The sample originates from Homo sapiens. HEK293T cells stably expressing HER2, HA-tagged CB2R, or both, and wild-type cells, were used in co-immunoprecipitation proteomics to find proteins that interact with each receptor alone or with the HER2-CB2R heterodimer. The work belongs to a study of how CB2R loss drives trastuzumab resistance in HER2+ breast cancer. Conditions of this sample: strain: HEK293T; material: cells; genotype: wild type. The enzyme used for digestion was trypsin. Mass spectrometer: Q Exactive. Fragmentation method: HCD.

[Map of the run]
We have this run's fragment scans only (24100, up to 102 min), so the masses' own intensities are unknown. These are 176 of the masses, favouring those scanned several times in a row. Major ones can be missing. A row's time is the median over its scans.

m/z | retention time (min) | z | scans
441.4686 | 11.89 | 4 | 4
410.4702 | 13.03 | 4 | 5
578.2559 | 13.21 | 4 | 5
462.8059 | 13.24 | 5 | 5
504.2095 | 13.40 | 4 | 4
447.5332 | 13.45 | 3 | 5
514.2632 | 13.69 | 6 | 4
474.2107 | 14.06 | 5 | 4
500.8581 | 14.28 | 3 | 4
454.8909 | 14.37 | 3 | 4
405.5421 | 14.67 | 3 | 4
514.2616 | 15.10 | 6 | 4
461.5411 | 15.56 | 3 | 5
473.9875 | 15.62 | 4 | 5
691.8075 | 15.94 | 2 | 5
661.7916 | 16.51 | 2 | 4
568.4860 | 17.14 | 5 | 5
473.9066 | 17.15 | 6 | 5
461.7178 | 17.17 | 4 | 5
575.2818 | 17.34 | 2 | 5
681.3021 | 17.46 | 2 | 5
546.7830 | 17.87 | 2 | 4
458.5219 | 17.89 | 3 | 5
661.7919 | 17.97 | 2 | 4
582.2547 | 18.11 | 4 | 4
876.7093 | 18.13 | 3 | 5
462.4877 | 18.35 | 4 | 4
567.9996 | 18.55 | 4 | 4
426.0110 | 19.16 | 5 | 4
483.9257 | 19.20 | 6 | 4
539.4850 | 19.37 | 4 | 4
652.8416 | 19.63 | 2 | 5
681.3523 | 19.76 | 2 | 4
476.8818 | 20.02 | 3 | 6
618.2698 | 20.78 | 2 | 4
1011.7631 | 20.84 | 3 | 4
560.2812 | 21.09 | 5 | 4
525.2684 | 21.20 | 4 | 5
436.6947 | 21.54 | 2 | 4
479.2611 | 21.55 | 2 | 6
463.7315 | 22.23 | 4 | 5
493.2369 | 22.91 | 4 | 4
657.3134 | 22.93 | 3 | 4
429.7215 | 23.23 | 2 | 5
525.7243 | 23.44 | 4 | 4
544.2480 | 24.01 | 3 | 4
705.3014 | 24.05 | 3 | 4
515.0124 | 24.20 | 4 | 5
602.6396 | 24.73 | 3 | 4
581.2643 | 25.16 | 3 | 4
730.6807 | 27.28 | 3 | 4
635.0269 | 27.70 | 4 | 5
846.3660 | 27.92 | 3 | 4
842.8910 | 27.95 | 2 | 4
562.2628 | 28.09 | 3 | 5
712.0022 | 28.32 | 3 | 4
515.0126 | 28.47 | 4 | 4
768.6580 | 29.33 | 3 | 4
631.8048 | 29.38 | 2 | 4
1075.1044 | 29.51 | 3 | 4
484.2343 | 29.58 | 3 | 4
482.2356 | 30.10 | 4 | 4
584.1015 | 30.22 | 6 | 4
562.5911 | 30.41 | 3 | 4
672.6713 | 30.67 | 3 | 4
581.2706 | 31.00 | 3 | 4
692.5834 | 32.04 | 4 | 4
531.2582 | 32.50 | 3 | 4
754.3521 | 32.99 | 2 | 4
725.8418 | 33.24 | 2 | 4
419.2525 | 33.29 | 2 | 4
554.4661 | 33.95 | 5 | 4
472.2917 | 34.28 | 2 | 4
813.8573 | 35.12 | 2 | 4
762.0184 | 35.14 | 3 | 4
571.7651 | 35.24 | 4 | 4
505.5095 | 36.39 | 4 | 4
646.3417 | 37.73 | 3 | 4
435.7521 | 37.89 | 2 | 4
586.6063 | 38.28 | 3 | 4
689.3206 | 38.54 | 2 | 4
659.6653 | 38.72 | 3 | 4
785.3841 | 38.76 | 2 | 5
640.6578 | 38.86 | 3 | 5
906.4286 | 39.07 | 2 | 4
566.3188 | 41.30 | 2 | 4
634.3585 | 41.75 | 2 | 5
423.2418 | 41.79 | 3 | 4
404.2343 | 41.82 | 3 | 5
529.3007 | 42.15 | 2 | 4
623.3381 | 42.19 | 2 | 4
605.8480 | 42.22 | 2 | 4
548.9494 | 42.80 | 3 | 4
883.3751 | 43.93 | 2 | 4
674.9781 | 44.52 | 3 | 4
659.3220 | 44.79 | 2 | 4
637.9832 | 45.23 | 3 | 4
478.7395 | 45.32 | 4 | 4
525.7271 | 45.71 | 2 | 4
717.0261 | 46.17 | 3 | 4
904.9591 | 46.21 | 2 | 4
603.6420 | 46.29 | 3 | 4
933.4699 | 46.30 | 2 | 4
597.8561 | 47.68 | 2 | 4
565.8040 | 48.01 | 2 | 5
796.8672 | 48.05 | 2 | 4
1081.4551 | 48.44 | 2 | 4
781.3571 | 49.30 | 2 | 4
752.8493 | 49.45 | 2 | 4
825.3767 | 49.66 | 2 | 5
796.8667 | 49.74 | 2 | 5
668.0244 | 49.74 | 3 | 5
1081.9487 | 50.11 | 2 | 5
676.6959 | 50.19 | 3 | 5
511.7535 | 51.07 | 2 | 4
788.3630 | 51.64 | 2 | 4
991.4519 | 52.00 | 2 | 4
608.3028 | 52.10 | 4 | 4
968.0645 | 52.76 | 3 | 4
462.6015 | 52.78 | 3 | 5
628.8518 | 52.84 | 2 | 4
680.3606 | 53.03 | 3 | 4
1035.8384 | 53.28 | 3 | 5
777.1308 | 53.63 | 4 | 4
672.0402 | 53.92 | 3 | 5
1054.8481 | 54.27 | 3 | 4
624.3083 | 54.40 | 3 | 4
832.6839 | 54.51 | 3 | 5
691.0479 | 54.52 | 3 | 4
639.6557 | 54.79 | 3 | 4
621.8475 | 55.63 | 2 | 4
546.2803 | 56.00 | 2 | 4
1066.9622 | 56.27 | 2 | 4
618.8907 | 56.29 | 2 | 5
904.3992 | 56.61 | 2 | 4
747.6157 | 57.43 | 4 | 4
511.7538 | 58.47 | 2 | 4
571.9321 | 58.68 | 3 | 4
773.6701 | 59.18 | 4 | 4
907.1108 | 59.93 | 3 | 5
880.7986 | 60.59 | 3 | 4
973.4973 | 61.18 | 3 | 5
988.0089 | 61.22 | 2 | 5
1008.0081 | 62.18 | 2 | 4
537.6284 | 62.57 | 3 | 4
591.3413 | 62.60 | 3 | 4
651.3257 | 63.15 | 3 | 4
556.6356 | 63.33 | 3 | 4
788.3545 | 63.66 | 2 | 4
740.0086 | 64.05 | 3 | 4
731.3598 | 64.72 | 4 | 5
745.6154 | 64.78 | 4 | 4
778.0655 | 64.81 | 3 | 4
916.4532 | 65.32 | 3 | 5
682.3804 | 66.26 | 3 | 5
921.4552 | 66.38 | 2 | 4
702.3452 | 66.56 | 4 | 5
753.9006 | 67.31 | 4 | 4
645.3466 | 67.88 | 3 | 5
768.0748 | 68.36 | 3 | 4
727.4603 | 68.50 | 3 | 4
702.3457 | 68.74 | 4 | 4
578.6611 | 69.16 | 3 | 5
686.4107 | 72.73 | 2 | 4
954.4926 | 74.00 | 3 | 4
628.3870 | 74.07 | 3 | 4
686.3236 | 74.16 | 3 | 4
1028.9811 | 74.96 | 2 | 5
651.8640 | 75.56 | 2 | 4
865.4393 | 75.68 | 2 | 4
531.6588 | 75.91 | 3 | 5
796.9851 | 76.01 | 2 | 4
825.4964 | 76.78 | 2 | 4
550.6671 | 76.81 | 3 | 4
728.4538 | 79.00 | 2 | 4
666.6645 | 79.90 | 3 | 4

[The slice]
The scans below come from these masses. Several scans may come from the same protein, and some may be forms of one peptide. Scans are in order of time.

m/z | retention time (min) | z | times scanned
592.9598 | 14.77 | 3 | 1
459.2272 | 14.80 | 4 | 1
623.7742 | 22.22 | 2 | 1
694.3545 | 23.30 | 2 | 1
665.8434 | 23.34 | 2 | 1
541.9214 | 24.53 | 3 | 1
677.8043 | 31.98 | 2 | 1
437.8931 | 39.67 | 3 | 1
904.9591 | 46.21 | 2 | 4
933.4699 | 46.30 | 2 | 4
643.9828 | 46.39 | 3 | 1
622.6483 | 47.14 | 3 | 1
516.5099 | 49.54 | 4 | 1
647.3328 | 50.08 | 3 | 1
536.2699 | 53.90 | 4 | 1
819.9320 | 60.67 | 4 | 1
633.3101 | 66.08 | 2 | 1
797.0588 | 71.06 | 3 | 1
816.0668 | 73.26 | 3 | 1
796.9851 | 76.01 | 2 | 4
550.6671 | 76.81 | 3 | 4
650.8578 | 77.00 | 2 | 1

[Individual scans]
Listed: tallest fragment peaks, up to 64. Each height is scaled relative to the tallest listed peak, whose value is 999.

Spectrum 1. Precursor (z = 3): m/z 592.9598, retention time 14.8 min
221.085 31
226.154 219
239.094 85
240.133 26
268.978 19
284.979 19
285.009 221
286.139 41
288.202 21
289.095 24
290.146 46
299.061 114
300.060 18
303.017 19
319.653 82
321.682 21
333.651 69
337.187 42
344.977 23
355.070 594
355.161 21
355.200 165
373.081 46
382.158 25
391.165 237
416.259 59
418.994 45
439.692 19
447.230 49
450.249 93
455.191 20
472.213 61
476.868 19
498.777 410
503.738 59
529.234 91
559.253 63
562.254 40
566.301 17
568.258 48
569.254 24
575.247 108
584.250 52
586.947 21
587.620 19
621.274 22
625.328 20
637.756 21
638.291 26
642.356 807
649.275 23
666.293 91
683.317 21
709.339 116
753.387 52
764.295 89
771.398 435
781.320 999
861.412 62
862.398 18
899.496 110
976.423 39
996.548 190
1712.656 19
Peak labels: 226.154: int PK, 288.202: y2, 321.682: y5++, 333.651: b6++, 337.187: int PKE-H2O, 355.161: int PEQ, 355.200: int PKE, 382.158: b7-H2O++, 391.165: b7++, 416.259: y3, 439.692: b8++, 450.249: y7++, 455.191: b4-NH3, 472.213: b4, 498.777: y8++, 503.738: b9++, 529.234: b5, 559.253: b10-H2O++, 568.258: b10++, 586.947: p-H2O+++, 625.328: y5-NH3, 642.356: y5, 649.275: b6-NH3, 666.293: b6, 709.339: y12-NH3++, 753.387: y6-H2O, 764.295: b7-NH3, 771.398: y6, 781.320: b7, 899.496: y7, 996.548: y8
Candidate: RGEEGHDPKEPEQLR - secure
Source protein: Heterogeneous nuclear ribonucleoprotein A3 (HNRNPA3, P51991)

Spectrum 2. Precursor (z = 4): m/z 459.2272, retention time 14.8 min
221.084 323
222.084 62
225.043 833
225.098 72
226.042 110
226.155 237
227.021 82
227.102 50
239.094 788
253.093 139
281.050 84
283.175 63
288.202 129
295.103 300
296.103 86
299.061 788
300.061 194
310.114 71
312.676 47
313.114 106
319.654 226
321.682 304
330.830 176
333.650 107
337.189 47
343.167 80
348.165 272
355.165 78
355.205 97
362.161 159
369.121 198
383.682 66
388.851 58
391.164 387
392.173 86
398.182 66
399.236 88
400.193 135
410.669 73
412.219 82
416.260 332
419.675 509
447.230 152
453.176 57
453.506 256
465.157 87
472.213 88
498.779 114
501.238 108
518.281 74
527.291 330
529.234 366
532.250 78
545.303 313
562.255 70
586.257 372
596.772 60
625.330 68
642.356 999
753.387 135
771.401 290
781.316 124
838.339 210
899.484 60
Compared with scan 1, this peptide measures about 57.02 Da heavier. Shared peaks include that scan's y2, y3, y5, y5++, y6, y7 and y8++. Moved by the same mass, divided by the ion's charge: scan 1's b4 to 529.234, b5 to 586.257, b6++ to 362.161, b7 to 838.339, b7++ to 419.675.
Peak labels: 225.098: int HD-CO, 226.155: int PK, 227.102: int EP, 253.093: int HD, 288.202: y2, 310.114: int GHD, 312.676: y5-H2O++, 321.682: y5++, 355.165: b9+++, 362.161: b6++, 398.182: b10+++, 399.236: y3-NH3, 400.193: b3, 410.669: b7-H2O++, 416.260: y3, 419.675: b7++, 498.779: y8++, 501.238: a4, 527.291: y4-H2O, 529.234: b4, 532.250: b9++, 545.303: y4, 586.257: b5, 596.772: b10++, 625.330: y5-NH3, 642.356: y5, 753.387: y6-H2O, 771.401: y6, 838.339: b7, 899.484: y7
Candidate: [Carbamidomethyl]-RGEEGHDPKEPEQLR - uncertain / RGE[Carbamidomethyl]EGHDPKEPEQLR - outside chance
These differ only in where the modification sits.
Source protein: Heterogeneous nuclear ribonucleoprotein A3 (HNRNPA3, P51991), if the peptide is right

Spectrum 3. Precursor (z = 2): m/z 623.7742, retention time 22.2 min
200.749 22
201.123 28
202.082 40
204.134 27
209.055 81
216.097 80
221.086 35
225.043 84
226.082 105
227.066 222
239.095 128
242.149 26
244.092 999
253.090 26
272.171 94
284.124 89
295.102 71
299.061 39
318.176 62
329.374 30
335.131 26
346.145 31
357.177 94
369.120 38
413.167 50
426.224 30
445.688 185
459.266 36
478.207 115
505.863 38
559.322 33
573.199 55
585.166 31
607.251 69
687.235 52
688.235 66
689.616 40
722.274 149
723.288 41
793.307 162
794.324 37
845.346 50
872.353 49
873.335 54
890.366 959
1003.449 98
Peak labels: no assignments
Candidate: no reliable match

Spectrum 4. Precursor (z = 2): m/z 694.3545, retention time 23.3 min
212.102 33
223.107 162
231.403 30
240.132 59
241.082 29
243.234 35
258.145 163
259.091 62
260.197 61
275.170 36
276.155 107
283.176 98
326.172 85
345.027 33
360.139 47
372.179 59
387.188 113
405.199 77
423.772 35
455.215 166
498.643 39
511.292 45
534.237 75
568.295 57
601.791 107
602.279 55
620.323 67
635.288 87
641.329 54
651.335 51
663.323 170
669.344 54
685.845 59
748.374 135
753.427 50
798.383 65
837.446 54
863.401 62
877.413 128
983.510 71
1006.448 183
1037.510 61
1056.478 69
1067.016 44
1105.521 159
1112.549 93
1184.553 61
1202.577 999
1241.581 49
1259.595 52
Peak labels: 241.082: int EE-H2O, 258.145: y2-H2O, 259.091: int EE, 276.155: y2, 283.176: b2, 326.172: int PVE, 360.139: int TEE, 372.179: int EEL, 387.188: y3-H2O, 405.199: y3, 455.215: int PVEE, 511.292: b4, 534.237: y4, 568.295: int PVEEL, 601.791: y10++, 635.288: y5, 669.344: int PVEELT, 685.845: p-NH3++, 748.374: y6, 753.427: b6, 837.446: b7-NH3, 877.413: y7, 983.510: b8, 1006.448: y8, 1105.521: y9, 1112.549: b9, 1184.553: y10-H2O, 1202.577: y10, 1241.581: b10
Candidate: [Carbamidomethyl]-KPVEELTEEEK - favoured / K[Carbamidomethyl]PVEELTEEEK - outside chance
These differ only in where the modification sits.
Source protein: Small ribosomal subunit protein uS7m (MRPS7, Q9Y2R9)

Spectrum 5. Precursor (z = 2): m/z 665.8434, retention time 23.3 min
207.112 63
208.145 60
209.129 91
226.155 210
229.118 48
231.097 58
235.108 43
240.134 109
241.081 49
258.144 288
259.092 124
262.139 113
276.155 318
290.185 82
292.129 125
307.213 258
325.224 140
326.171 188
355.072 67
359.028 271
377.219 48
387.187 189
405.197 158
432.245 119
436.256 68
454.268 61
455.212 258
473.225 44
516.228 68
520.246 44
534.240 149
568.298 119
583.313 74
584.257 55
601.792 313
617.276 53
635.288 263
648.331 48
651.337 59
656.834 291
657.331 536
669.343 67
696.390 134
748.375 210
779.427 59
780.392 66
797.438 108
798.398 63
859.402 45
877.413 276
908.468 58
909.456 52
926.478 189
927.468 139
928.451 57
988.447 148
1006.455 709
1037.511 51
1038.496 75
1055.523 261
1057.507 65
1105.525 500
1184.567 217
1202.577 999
Peak labels: 208.145: b2-H2O, 209.129: b2-NH3, 226.155: b2, 229.118: int VE, 231.097: int TE, 241.081: int EE-H2O, 258.144: y2-H2O, 259.092: int EE, 276.155: y2, 307.213: b3-H2O, 325.224: b3, 326.171: int PVE, 387.187: y3-H2O, 405.197: y3, 436.256: b4-H2O, 454.268: b4, 455.212: int PVEE, 473.225: int EELT, 516.228: y4-H2O, 534.240: y4, 568.298: int PVEEL, 583.313: b5, 601.792: y10++, 617.276: y5-H2O, 635.288: y5, 656.834: p-H2O++, 657.331: p-NH3++, 669.343: int PVEELT, 696.390: b6, 748.375: y6, 779.427: b7-H2O, 797.438: b7, 859.402: y7-H2O, 877.413: y7, 908.468: b8-H2O, 909.456: b8-NH3, 926.478: b8, 988.447: y8-H2O, 1006.455: y8, 1037.511: b9-H2O, 1038.496: b9-NH3, 1055.523: b9, 1105.525: y9, 1184.567: b10, 1202.577: y10
Candidate: KPVEELTEEEK - secure
Source protein: Small ribosomal subunit protein uS7m (MRPS7, Q9Y2R9)

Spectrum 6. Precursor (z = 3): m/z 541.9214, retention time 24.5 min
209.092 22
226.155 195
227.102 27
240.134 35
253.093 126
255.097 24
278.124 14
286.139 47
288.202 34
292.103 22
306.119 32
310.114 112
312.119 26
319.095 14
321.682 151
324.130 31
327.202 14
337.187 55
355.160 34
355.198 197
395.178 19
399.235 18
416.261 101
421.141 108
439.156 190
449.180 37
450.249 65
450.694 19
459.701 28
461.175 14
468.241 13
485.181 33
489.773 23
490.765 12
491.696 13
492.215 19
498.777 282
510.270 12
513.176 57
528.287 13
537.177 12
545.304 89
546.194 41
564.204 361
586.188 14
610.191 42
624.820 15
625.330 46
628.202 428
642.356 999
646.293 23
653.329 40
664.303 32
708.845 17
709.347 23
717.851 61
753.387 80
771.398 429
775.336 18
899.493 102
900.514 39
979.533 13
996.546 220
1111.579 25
Peak labels: 209.092: int EP-H2O, 226.155: int PK, 227.102: int EP, 253.093: int HD, 255.097: b2-CH4SO, 288.202: y2, 306.119: int EGH-H2O, 310.114: int GHD, 312.119: b3-CH4SO, 319.095: b2, 321.682: y5++, 324.130: int EGH, 337.187: int PKE-H2O, 355.160: int PEQ, 355.198: int PKE, 399.235: y3-NH3, 416.261: y3, 439.156: int EGHD, 449.180: b4-CH4SO, 450.249: y7++, 468.241: int PEQL, 485.181: a4, 489.773: y8-H2O++, 491.696: b8++, 498.777: y8++, 513.176: b4, 545.304: y4, 564.204: b5-CH4SO, 610.191: b5-H2O, 624.820: y10++, 625.330: y5-NH3, 628.202: b5, 642.356: y5, 653.329: y11++, 708.845: y12-H2O++, 709.347: int PKEPEQ, 717.851: y12++, 753.387: y6-H2O, 771.398: y6, 899.493: y7, 996.546: y8, 1111.579: y9
Candidate: [Acetyl]-M[Oxidation]EGHDPKEPEQLR - secure
Source protein: a variant or close relative of Heterogeneous nuclear ribonucleoprotein A3 (HNRNPA3, P51991)

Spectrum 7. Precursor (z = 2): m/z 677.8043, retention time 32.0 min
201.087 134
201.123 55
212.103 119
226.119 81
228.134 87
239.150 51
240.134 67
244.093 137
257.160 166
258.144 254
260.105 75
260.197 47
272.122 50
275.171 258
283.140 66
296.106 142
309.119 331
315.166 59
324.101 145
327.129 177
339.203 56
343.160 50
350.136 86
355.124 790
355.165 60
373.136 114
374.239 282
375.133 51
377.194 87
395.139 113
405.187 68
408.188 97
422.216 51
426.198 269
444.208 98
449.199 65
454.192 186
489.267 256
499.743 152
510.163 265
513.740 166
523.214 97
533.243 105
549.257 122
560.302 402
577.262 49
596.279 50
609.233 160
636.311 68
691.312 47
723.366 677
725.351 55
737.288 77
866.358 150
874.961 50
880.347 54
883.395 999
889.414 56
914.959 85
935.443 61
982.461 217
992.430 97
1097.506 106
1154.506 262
Peak labels: 201.087: b2, 228.134: int VQ, 244.093: int AGD, 257.160: y2-H2O, 258.144: y2-NH3, 260.105: int VC[Carbamidomethyl], 272.122: int GDV, 275.171: y2, 296.106: int C[Carbamidomethyl]Y-CO, 324.101: int C[Carbamidomethyl]Y, 343.160: int DVQ, 350.136: int YAD, 355.124: b4-H2O, 373.136: b4, 374.239: y3, 375.133: int DVC[Carbamidomethyl], 395.139: int C[Carbamidomethyl]YA, 449.199: int YADV, 454.192: b5-H2O, 489.267: y4, 510.163: int C[Carbamidomethyl]YAD, 549.257: y9++, 560.302: y5, 723.366: y6, 883.395: y7, 982.461: y8, 1154.506: y10
Candidate: EAGDVC[Carbamidomethyl]YADVQK - secure
Source protein: Serine/arginine-rich splicing factor 9 (SRSF9, Q13242)

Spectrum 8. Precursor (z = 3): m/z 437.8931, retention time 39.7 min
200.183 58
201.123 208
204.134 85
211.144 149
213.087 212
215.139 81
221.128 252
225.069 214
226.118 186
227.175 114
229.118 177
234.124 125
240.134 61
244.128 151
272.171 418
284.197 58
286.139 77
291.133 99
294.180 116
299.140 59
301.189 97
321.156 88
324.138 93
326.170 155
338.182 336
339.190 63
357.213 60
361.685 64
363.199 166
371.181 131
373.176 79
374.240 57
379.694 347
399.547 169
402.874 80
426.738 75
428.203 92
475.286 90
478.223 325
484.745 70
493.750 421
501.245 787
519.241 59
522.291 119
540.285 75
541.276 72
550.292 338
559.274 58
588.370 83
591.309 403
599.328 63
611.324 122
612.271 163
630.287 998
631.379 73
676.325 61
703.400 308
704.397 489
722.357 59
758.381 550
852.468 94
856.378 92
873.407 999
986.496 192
Peak labels: 201.123: int ID-CO, 211.144: int PL, 213.087: b2, 227.175: int LI, 229.118: int ID, 244.128: int DK, 321.156: y2-NH3, 326.170: b3, 338.182: y2, 357.213: int IDK, 371.181: y5-NH3++, 379.694: y5++, 399.547: y9+++, 428.203: y6-H2O++, 484.745: y7-H2O++, 493.750: y7++, 501.245: y3, 550.292: y8++, 612.271: y4-H2O, 630.287: y4, 758.381: y5, 856.378: y6-NH3, 873.407: y6, 986.496: y7
Candidate: DPLIDKEYYR - secure
Source protein: Small ribosomal subunit protein uS7m (MRPS7, Q9Y2R9)

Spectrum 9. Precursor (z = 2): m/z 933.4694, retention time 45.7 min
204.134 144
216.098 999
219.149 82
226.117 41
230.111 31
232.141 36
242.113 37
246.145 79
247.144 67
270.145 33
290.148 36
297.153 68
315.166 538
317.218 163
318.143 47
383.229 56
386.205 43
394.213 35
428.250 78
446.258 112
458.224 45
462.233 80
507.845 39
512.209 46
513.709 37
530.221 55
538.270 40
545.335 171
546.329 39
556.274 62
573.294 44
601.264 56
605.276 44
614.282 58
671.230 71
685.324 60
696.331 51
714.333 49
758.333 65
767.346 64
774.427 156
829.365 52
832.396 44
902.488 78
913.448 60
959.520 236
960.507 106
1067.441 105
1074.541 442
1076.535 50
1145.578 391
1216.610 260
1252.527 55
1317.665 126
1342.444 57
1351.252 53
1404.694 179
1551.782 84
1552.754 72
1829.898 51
Peak labels: no assignments
Candidate: no reliable match

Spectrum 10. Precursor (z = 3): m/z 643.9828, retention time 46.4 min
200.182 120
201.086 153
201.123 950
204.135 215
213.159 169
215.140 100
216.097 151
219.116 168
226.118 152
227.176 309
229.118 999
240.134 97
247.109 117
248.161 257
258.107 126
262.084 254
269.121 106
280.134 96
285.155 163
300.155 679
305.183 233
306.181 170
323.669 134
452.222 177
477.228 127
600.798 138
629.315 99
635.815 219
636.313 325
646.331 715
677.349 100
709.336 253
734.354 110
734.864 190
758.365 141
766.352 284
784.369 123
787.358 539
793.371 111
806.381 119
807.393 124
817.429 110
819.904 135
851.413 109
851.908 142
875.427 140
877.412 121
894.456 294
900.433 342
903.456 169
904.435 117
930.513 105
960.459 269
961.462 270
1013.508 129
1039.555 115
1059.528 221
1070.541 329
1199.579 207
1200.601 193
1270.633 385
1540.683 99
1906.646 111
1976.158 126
Peak labels: 201.086: int EA, 201.123: a2, 227.176: int II, 229.118: b2, 248.161: y2, 258.107: int AEG, 262.084: int NM[Oxidation], 285.155: int AVN, 300.155: b3, 635.815: y11++, 636.313: y11++ isotope, 709.336: y12++, 734.354: y13-CH4SO++, 766.352: y13++, 787.358: y6, 807.393: y14-NH3++, 851.413: y15++, 851.908: y15++ isotope, 900.433: y7, 1013.508: y8, 1070.541: y9, 1199.579: y10, 1270.633: y11
Candidate: VEAVNM[Oxidation]AEGIIH[Carbamidomethyl]DTETK - outside chance / VEAVNM[Oxidation]AEGIIHDTE[Carbamidomethyl]TK - outside chance / VEAVNM[Oxidation]AEGIIHD[Carbamidomethyl]TETK - outside chance / VEAVNM[Oxidation]AEGIIHDTETK[Carbamidomethyl] - outside chance
These differ only in where the modification sits.
Source protein: Stress-70 protein, mitochondrial (HSPA9, P38646), if the peptide is right

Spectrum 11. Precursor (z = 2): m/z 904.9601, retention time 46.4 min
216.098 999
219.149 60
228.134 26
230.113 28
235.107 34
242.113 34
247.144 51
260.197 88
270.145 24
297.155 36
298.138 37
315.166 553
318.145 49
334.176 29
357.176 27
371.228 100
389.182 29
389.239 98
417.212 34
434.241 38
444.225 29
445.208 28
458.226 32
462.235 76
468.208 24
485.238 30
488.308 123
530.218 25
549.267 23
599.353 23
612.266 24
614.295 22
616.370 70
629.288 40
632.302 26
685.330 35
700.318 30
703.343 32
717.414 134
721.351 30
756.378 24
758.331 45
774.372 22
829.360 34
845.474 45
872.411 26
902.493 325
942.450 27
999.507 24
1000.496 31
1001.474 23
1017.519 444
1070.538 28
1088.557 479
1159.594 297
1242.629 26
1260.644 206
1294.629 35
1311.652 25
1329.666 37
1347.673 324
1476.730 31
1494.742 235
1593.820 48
Peak labels: 216.098: b2, 219.149: int VF-CO, 228.134: int QV, 230.113: int QT, 235.107: int FS, 247.144: int VF, 260.197: y2, 297.155: b3-H2O, 298.138: b3-NH3, 315.166: b3, 334.176: int VFS, 357.176: int QVE, 371.228: y3-H2O, 389.239: y3, 434.241: a4, 444.225: b4-H2O, 445.208: b4-NH3, 458.226: int TQVE, 462.235: b4, 488.308: y4, 549.267: b5, 616.370: y5, 632.302: b6-H2O, 703.343: b7-H2O, 717.414: y6, 721.351: b7, 774.372: b8-H2O, 845.474: y7, 902.493: y8, 999.507: y9-H2O, 1000.496: y9-NH3, 1017.519: y9, 1070.538: y10-H2O, 1088.557: y10, 1159.594: y11, 1242.629: y12-H2O, 1260.644: y12, 1329.666: y13-H2O, 1347.673: y13, 1476.730: y14-H2O, 1494.742: y14, 1593.820: y15
Candidate: SQVFSTAADGQTQVEIK - secure
Source protein: Stress-70 protein, mitochondrial (HSPA9, P38646)

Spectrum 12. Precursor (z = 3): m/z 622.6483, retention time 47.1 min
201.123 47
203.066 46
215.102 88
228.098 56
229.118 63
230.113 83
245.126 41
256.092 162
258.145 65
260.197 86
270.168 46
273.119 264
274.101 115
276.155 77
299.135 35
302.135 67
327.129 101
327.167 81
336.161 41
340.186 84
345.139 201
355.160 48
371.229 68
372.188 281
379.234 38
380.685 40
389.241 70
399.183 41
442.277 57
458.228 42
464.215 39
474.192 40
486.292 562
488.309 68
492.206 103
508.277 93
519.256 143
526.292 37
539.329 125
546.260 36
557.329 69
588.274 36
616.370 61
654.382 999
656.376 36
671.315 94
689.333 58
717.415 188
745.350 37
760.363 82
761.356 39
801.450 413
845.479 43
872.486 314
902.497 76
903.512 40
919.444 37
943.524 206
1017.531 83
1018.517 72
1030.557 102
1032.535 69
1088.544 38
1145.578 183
Against scan 11, this peptide measures about 57.02 Da heavier. The peaks in common include that scan's y3, y4, y5, y6, y7, y8, y9 and y10. Moved by the same mass: that scan's b2 to 273.119, b3 to 372.188, b4 to 519.256.
Peak labels: 245.126: a2, 256.092: b2-NH3, 260.197: y2, 273.119: b2, 355.160: b3-NH3, 371.229: y3-H2O, 372.188: b3, 389.241: y3, 458.228: int TQVE, 488.309: y4, 519.256: b4, 588.274: b5-H2O, 616.370: y5, 689.333: b6-H2O, 717.415: y6, 760.363: b7-H2O, 761.356: b7-NH3, 845.479: y7, 902.497: y8, 1017.531: y9, 1088.544: y10
Candidate: [Carbamidomethyl]-SQVFSTAADGQTQVEIK - favoured
Source protein: Stress-70 protein, mitochondrial (HSPA9, P38646), if the peptide is right

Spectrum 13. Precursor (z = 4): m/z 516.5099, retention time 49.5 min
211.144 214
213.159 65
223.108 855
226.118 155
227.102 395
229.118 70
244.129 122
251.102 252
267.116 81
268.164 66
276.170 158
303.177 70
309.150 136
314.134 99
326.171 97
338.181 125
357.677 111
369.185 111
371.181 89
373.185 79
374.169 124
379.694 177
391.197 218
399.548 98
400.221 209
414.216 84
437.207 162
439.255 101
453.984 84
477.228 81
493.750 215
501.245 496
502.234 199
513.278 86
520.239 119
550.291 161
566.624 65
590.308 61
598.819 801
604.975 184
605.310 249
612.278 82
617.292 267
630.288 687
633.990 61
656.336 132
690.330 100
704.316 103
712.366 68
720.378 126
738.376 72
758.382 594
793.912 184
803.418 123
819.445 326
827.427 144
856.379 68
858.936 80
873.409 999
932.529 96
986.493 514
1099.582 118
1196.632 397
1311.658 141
Compared with scan 8, the neutral mass is about 751.35 Da heavier. Shared peaks include scan 8's y4, y5, y5++, y6, y7, y7++, y8++ and y9+++.
Peak labels: 211.144: int PL, 223.108: a2, 227.102: int PE, 229.118: int ID, 244.129: int KD, 251.102: b2, 276.170: int FK, 314.134: int SPE, 326.171: int DPL, 338.181: y2, 371.181: y5-NH3++, 374.169: int PEF, 379.694: y5++, 391.197: int FKD, 399.548: y9+++, 437.207: y6++, 439.255: int DPLI, 453.984: y14++++, 493.750: y7++, 501.245: y3, 520.239: int EFKD, 550.291: y8++, 590.308: y9-NH3++, 598.819: y9++, 604.975: y14+++, 605.310: y14+++ isotope, 612.278: y4-H2O, 617.292: int PEFKD, 630.288: y4, 633.990: y15+++, 656.336: y10++, 720.378: y11++, 758.382: y5, 793.912: y12++, 856.379: y6-NH3, 873.409: y6, 986.493: y7, 1099.582: y8, 1196.632: y9, 1311.658: y10
Candidate: YSPEFKDPLIDKEYYR - secure
Source protein: Small ribosomal subunit protein uS7m (MRPS7, Q9Y2R9)

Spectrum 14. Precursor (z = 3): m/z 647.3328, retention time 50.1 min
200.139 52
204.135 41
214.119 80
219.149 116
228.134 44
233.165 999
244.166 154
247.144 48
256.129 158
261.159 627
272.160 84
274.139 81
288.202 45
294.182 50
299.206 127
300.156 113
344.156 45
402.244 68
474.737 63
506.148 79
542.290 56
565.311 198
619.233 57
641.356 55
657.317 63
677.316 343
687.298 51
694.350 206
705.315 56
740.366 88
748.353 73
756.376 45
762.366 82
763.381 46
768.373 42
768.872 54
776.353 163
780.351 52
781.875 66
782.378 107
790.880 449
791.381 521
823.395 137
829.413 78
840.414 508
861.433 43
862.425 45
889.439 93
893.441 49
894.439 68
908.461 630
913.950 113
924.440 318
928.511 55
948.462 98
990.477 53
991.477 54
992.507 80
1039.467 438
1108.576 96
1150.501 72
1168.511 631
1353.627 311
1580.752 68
Peak labels: 200.139: int NL-CO, 214.119: int VGG, 219.149: int FV-CO, 228.134: int NL, 233.165: a2, 247.144: int FV, 261.159: b2, 288.202: y2, 299.206: int IK[Carbamidomethyl], 402.244: y3, 565.311: y4, 677.316: y10++, 694.350: y5, 762.366: y12++, 781.875: y13-H2O++, 782.378: y13-H2O++ isotope, 790.880: y13++, 791.381: y13++ isotope, 823.395: y6, 840.414: y14++, 913.950: y15++, 924.440: y7, 1039.467: y8, 1150.501: y9-H2O, 1168.511: y9, 1353.627: y10, 1580.752: y13
Candidate: IFVGGIK[Carbamidomethyl]EDTEEYNLR - probable
Source protein: Heterogeneous nuclear ribonucleoprotein A3 (HNRNPA3, P51991)

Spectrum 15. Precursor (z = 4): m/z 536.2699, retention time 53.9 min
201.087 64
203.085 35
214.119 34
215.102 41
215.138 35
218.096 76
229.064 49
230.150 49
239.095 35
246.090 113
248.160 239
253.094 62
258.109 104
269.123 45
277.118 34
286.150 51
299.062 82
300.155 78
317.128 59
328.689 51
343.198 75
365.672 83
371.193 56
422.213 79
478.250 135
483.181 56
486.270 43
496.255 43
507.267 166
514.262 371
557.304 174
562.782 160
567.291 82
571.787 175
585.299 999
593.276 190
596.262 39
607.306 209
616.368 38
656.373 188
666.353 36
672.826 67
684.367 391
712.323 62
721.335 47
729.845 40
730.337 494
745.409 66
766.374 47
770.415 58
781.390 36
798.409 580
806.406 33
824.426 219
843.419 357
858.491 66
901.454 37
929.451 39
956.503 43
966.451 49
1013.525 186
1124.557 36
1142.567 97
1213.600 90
Peak labels: 201.087: int EA, 203.085: int MA, 214.119: int VN, 218.096: int NM-CO, 230.150: y2-H2O, 246.090: int NM, 248.160: y2, 253.094: int HD, 258.109: int AEG, 269.123: b2-NH3, 286.150: b2, 300.155: int VEA, 317.128: int NMA, 365.672: y6++, 371.193: int AEGI, 422.213: y7++, 478.250: y4, 483.181: int HDTE, 486.270: a4, 496.255: b4-H2O, 507.267: y9++, 514.262: b4, 557.304: a5, 562.782: y10-H2O++, 567.291: b5-H2O, 571.787: y10++, 585.299: b5, 593.276: y5, 607.306: y11++, 656.373: a6, 666.353: b6-H2O, 672.826: y12++, 684.367: b6, 712.323: y6-H2O, 721.335: y13-NH3++, 729.845: y13++, 730.337: y6, 770.415: a7, 781.390: b7-NH3, 798.409: b7, 843.419: y7, 901.454: a8, 929.451: b8, 956.503: y8, 1013.525: y9, 1124.557: y10-H2O, 1142.567: y10, 1213.600: y11
Candidate: ERVEAVNMAEGIIHDTETK - secure
Source protein: Stress-70 protein, mitochondrial (HSPA9, P38646)

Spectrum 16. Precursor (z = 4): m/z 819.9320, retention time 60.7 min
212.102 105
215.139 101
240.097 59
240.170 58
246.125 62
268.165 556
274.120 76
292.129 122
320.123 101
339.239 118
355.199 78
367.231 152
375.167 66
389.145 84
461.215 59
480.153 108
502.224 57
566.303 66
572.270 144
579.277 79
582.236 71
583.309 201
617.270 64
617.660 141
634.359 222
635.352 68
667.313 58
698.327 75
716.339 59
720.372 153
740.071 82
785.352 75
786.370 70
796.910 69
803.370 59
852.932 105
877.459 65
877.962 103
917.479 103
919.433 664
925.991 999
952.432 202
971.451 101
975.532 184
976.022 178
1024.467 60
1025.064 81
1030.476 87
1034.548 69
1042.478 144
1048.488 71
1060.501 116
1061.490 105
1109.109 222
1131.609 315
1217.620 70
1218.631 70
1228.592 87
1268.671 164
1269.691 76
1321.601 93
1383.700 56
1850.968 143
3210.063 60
Peak labels: 212.102: int PN, 215.139: b2, 246.125: int SW-CO, 268.165: int PAV, 274.120: int SW, 355.199: int PGSL, 367.231: int PAVV, 375.167: int PNY, 566.303: y10++, 583.309: int PGSLID, 617.270: b6, 617.660: y17+++, 634.359: y5, 698.327: b7-H2O, 716.339: b7, 785.352: b8-H2O, 796.910: y14-NH3++, 803.370: b8, 877.459: y16++, 877.962: y16++ isotope, 917.479: y17-NH3++, 925.991: y17++, 971.451: b9-H2O, 975.532: y18++, 1025.064: y19++, 1034.548: y9, 1042.478: b10-H2O, 1060.501: b10, 1109.109: y21++, 1131.609: y10, 1228.592: b12, 1268.671: y11, 1383.700: y12, 1850.968: y17
Candidate: TIGC[Carbamidomethyl]NAVSWAPAVVPGSLIDHPSGQKPNYIK - probable
Source protein: Protein SEC13 homolog (SEC13, P55735)

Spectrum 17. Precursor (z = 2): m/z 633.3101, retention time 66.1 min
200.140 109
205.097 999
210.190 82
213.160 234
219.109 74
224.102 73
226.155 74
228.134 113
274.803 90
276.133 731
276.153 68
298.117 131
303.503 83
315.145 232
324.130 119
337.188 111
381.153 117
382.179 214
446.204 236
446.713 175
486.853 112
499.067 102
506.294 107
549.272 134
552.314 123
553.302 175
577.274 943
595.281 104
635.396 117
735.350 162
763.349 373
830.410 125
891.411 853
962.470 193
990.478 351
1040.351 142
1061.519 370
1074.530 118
Peak labels: 200.140: int QV-CO, 205.097: y1, 228.134: int QV, 276.133: y2, 315.145: int WQ, 324.130: b3, 381.153: b4, 382.179: b7++, 446.204: b8++, 577.274: b6, 763.349: b7, 891.411: b8, 990.478: b9, 1061.519: b10
Candidate: GHEGPVWQVAW - secure
Source protein: Protein SEC13 homolog (SEC13, P55735)

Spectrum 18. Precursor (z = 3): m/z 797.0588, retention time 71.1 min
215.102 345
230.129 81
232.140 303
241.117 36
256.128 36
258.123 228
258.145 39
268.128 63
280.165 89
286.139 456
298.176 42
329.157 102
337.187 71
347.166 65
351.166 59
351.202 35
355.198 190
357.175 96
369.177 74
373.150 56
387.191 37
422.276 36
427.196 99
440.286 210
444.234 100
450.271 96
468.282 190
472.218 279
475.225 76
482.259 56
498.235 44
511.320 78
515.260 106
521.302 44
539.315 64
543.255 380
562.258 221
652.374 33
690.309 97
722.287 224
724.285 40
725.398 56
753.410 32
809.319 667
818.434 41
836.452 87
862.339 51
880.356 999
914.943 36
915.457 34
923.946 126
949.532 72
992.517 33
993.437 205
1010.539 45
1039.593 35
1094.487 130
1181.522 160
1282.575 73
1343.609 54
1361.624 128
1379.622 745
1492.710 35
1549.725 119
Peak labels: 215.102: b2, 230.129: int AW-CO, 232.140: y2, 256.128: int APS, 258.123: int AW, 258.145: a3, 268.128: b3-H2O, 280.165: int PSI-H2O, 286.139: b3, 298.176: int PSI, 329.157: y3-H2O, 347.166: y3, 355.198: int PSIG, 468.282: int PSIGL, 472.218: b4, 475.225: y4, 515.260: a5, 543.255: b5, 562.258: y5, 690.309: y13++, 722.287: y6, 809.319: y7, 862.339: y8-H2O, 880.356: y8, 914.943: y18-H2O++, 923.946: y18++, 992.517: b10-H2O, 993.437: y9, 1094.487: y10, 1181.522: y11, 1282.575: y12, 1379.622: y13, 1492.710: y14, 1549.725: y15
Candidate: DVAWAPSIGLPTSTIASC[Carbamidomethyl]SQDGR - secure
Source protein: Protein SEC13 homolog (SEC13, P55735)

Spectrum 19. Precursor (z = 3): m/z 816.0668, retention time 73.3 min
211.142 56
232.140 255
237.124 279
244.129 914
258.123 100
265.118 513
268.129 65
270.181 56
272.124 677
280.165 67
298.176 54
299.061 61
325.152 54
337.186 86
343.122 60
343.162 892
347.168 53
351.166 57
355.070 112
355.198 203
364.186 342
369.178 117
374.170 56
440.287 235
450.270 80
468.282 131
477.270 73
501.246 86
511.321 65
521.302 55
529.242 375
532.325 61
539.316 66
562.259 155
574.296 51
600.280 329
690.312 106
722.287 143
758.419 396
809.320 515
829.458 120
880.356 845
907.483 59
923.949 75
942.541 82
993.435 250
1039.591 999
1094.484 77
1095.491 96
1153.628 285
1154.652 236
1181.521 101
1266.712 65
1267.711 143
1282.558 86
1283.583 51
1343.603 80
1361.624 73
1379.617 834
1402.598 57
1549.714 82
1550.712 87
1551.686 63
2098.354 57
Compared with scan 18, this peptide measures about 57.02 Da heavier. Recurring here: that scan's y9, y10, y11, y12, y13, y13++, y15 and y18++. Moved by the same mass: that scan's b2 to 272.124, b3 to 343.162, b4 to 529.242, b5 to 600.280.
Peak labels: 211.142: int LP, 232.140: y2, 244.129: a2, 258.123: int AW, 272.124: b2, 280.165: int PSI-H2O, 298.176: int PSI, 325.152: b3-H2O, 343.162: b3, 347.168: y3, 355.198: int PSIG, 468.282: int PSIGL, 501.246: a4, 529.242: b4, 562.259: y5, 600.280: b5, 690.312: y13++, 722.287: y6, 809.320: y7, 880.356: y8, 923.949: y18++, 993.435: y9, 1094.484: y10, 1095.491: y10 isotope, 1181.521: y11, 1282.558: y12, 1361.624: y13-H2O, 1379.617: y13, 1549.714: y15, 1550.712: y15 isotope
Candidate: [Carbamidomethyl]-DVAWAPSIGLPTSTIASC[Carbamidomethyl]SQDGR - favoured
Source protein: Protein SEC13 homolog (SEC13, P55735), if the peptide is right

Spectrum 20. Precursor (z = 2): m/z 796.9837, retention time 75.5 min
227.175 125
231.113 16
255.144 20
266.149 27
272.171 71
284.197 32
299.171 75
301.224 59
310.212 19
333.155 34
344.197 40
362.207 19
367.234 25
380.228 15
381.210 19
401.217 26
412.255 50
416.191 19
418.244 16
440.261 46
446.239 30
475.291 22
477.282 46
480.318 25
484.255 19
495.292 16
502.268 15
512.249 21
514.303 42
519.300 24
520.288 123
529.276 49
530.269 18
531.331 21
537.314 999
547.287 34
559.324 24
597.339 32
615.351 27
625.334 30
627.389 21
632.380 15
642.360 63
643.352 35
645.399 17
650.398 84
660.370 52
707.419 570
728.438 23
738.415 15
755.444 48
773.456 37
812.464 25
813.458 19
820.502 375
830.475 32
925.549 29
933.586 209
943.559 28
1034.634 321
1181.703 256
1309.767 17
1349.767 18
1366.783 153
Peak labels: 227.175: b2, 255.144: y2-NH3, 266.149: int PPA, 272.171: y2, 284.197: b3, 299.171: int LGQ, 333.155: int GQF, 344.197: int FTL-H2O, 362.207: int FTL, 412.255: b4, 440.261: y4, 446.239: int LGQF, 475.291: int FTLI, 520.288: y5-NH3, 531.331: a5, 537.314: y5, 559.324: b5, 632.380: a6, 642.360: b6-H2O, 650.398: y6, 660.370: b6, 707.419: y7, 755.444: b7-H2O, 773.456: b7, 820.502: y8, 925.549: b9-H2O, 933.586: y9, 943.559: b9, 1034.634: y10, 1181.703: y11, 1309.767: y12, 1349.767: y13-NH3, 1366.783: y13
Candidate: LLGQFTLIGIPPAPR - secure
Source protein: Stress-70 protein, mitochondrial (HSPA9, P38646)

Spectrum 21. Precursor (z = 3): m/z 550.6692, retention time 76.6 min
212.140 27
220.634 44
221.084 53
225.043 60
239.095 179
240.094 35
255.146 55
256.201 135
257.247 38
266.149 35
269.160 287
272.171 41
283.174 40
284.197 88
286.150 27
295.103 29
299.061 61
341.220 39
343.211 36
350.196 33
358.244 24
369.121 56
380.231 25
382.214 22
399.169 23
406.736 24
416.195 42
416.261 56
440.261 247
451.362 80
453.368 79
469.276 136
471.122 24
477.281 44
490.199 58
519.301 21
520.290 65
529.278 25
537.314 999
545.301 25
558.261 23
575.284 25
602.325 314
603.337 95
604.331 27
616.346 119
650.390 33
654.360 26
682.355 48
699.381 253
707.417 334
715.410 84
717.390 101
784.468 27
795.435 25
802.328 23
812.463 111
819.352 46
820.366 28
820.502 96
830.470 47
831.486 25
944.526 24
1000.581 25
Peak labels: 220.634: y4++, 255.146: y2-NH3, 256.201: a2, 266.149: int PPA, 269.160: y5++, 272.171: y2, 284.197: b2, 341.220: b3, 343.211: y3, 440.261: y4, 469.276: b4, 520.290: y5-NH3, 537.314: y5, 616.346: b5, 650.390: y6, 699.381: b6-H2O, 707.417: y7, 717.390: b6, 812.463: b7-H2O, 820.502: y8, 830.470: b7, 1000.581: b9
Candidate: [Carbamidomethyl]-LLGQFTLIGIPPAPR - uncertain
Source protein: Stress-70 protein, mitochondrial (HSPA9, P38646), if the peptide is right

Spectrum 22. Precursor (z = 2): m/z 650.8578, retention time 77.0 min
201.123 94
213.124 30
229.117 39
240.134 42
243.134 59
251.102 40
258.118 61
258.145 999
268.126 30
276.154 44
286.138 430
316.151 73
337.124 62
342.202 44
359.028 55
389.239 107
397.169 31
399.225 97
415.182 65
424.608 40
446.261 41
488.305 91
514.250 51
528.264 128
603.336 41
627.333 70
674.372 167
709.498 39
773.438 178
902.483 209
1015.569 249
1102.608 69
Peak labels: 201.123: int DL-CO, 229.117: int DL, 243.134: int LE, 258.145: a3, 268.126: b3-H2O, 286.138: b3, 342.202: int DLL, 399.225: b4, 528.264: b5, 627.333: b6, 674.372: y6, 773.438: y7, 902.483: y8, 1015.569: y9
Candidate: GDLLEVKDGNLK - probable
Source protein: N-alpha-acetyltransferase 25, NatB auxiliary subunit (NAA25, Q14CX7)

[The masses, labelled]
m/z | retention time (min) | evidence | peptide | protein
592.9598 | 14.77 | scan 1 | RGEEGHDPKEPEQLR | HNRNPA3
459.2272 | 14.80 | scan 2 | [Carbamidomethyl]-RGEEGHDPKEPEQLR (uncertain) | HNRNPA3, if the peptide is right
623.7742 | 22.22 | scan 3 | not assigned | -
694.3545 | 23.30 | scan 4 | [Carbamidomethyl]-KPVEELTEEEK (site uncertain) | MRPS7
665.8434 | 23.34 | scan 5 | KPVEELTEEEK | MRPS7
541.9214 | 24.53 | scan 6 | [Acetyl]-M[Oxidation]EGHDPKEPEQLR | a variant or close relative of HNRNPA3
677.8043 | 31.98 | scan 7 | EAGDVC[Carbamidomethyl]YADVQK | SRSF9
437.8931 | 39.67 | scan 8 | DPLIDKEYYR | MRPS7
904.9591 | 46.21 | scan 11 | SQVFSTAADGQTQVEIK | HSPA9
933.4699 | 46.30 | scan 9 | not assigned | -
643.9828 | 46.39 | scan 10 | VEAVNM[Oxidation]AEGIIH[Carbamidomethyl]DTETK (only a guess) | HSPA9, if the peptide is right
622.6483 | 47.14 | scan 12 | [Carbamidomethyl]-SQVFSTAADGQTQVEIK (uncertain) | HSPA9, if the peptide is right
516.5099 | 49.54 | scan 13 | YSPEFKDPLIDKEYYR | MRPS7
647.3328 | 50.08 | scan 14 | IFVGGIK[Carbamidomethyl]EDTEEYNLR | HNRNPA3
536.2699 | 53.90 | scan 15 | ERVEAVNMAEGIIHDTETK | HSPA9
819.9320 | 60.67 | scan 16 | TIGC[Carbamidomethyl]NAVSWAPAVVPGSLIDHPSGQKPNYIK | SEC13
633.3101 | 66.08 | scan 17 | GHEGPVWQVAW | SEC13
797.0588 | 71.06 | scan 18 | DVAWAPSIGLPTSTIASC[Carbamidomethyl]SQDGR | SEC13
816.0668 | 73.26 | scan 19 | [Carbamidomethyl]-DVAWAPSIGLPTSTIASC[Carbamidomethyl]SQDGR (uncertain) | SEC13, if the peptide is right
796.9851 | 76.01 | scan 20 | LLGQFTLIGIPPAPR | HSPA9
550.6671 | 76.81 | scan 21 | [Carbamidomethyl]-LLGQFTLIGIPPAPR (only a guess) | HSPA9, if the peptide is right
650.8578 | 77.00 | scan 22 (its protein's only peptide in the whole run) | GDLLEVKDGNLK | NAA25 (rests on one peptide)

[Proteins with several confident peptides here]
- Scans 1, 6 and 14: 3 peptides of Heterogeneous nuclear ribonucleoprotein A3 (HNRNPA3, P51991) or of its close relatives. Scan 2 may belong here too.
- Scans 4, 5, 8 and 13: 3 peptides of Small ribosomal subunit protein uS7m (MRPS7, Q9Y2R9). These scans cover residues 37-63 of its 242 residues.
- Scans 11, 15 and 20: 3 peptides of Stress-70 protein, mitochondrial (HSPA9, P38646). These scans cover residues 469-485, 499-513 and 577-595 of its 679 residues. Scans 10, 12 and 21 may belong here too.
- Scans 16, 17 and 18: 3 peptides of Protein SEC13 homolog (SEC13, P55735). These scans cover residues 55-65, 150-180 and 217-239 of its 322 residues. Scan 19 may belong here too.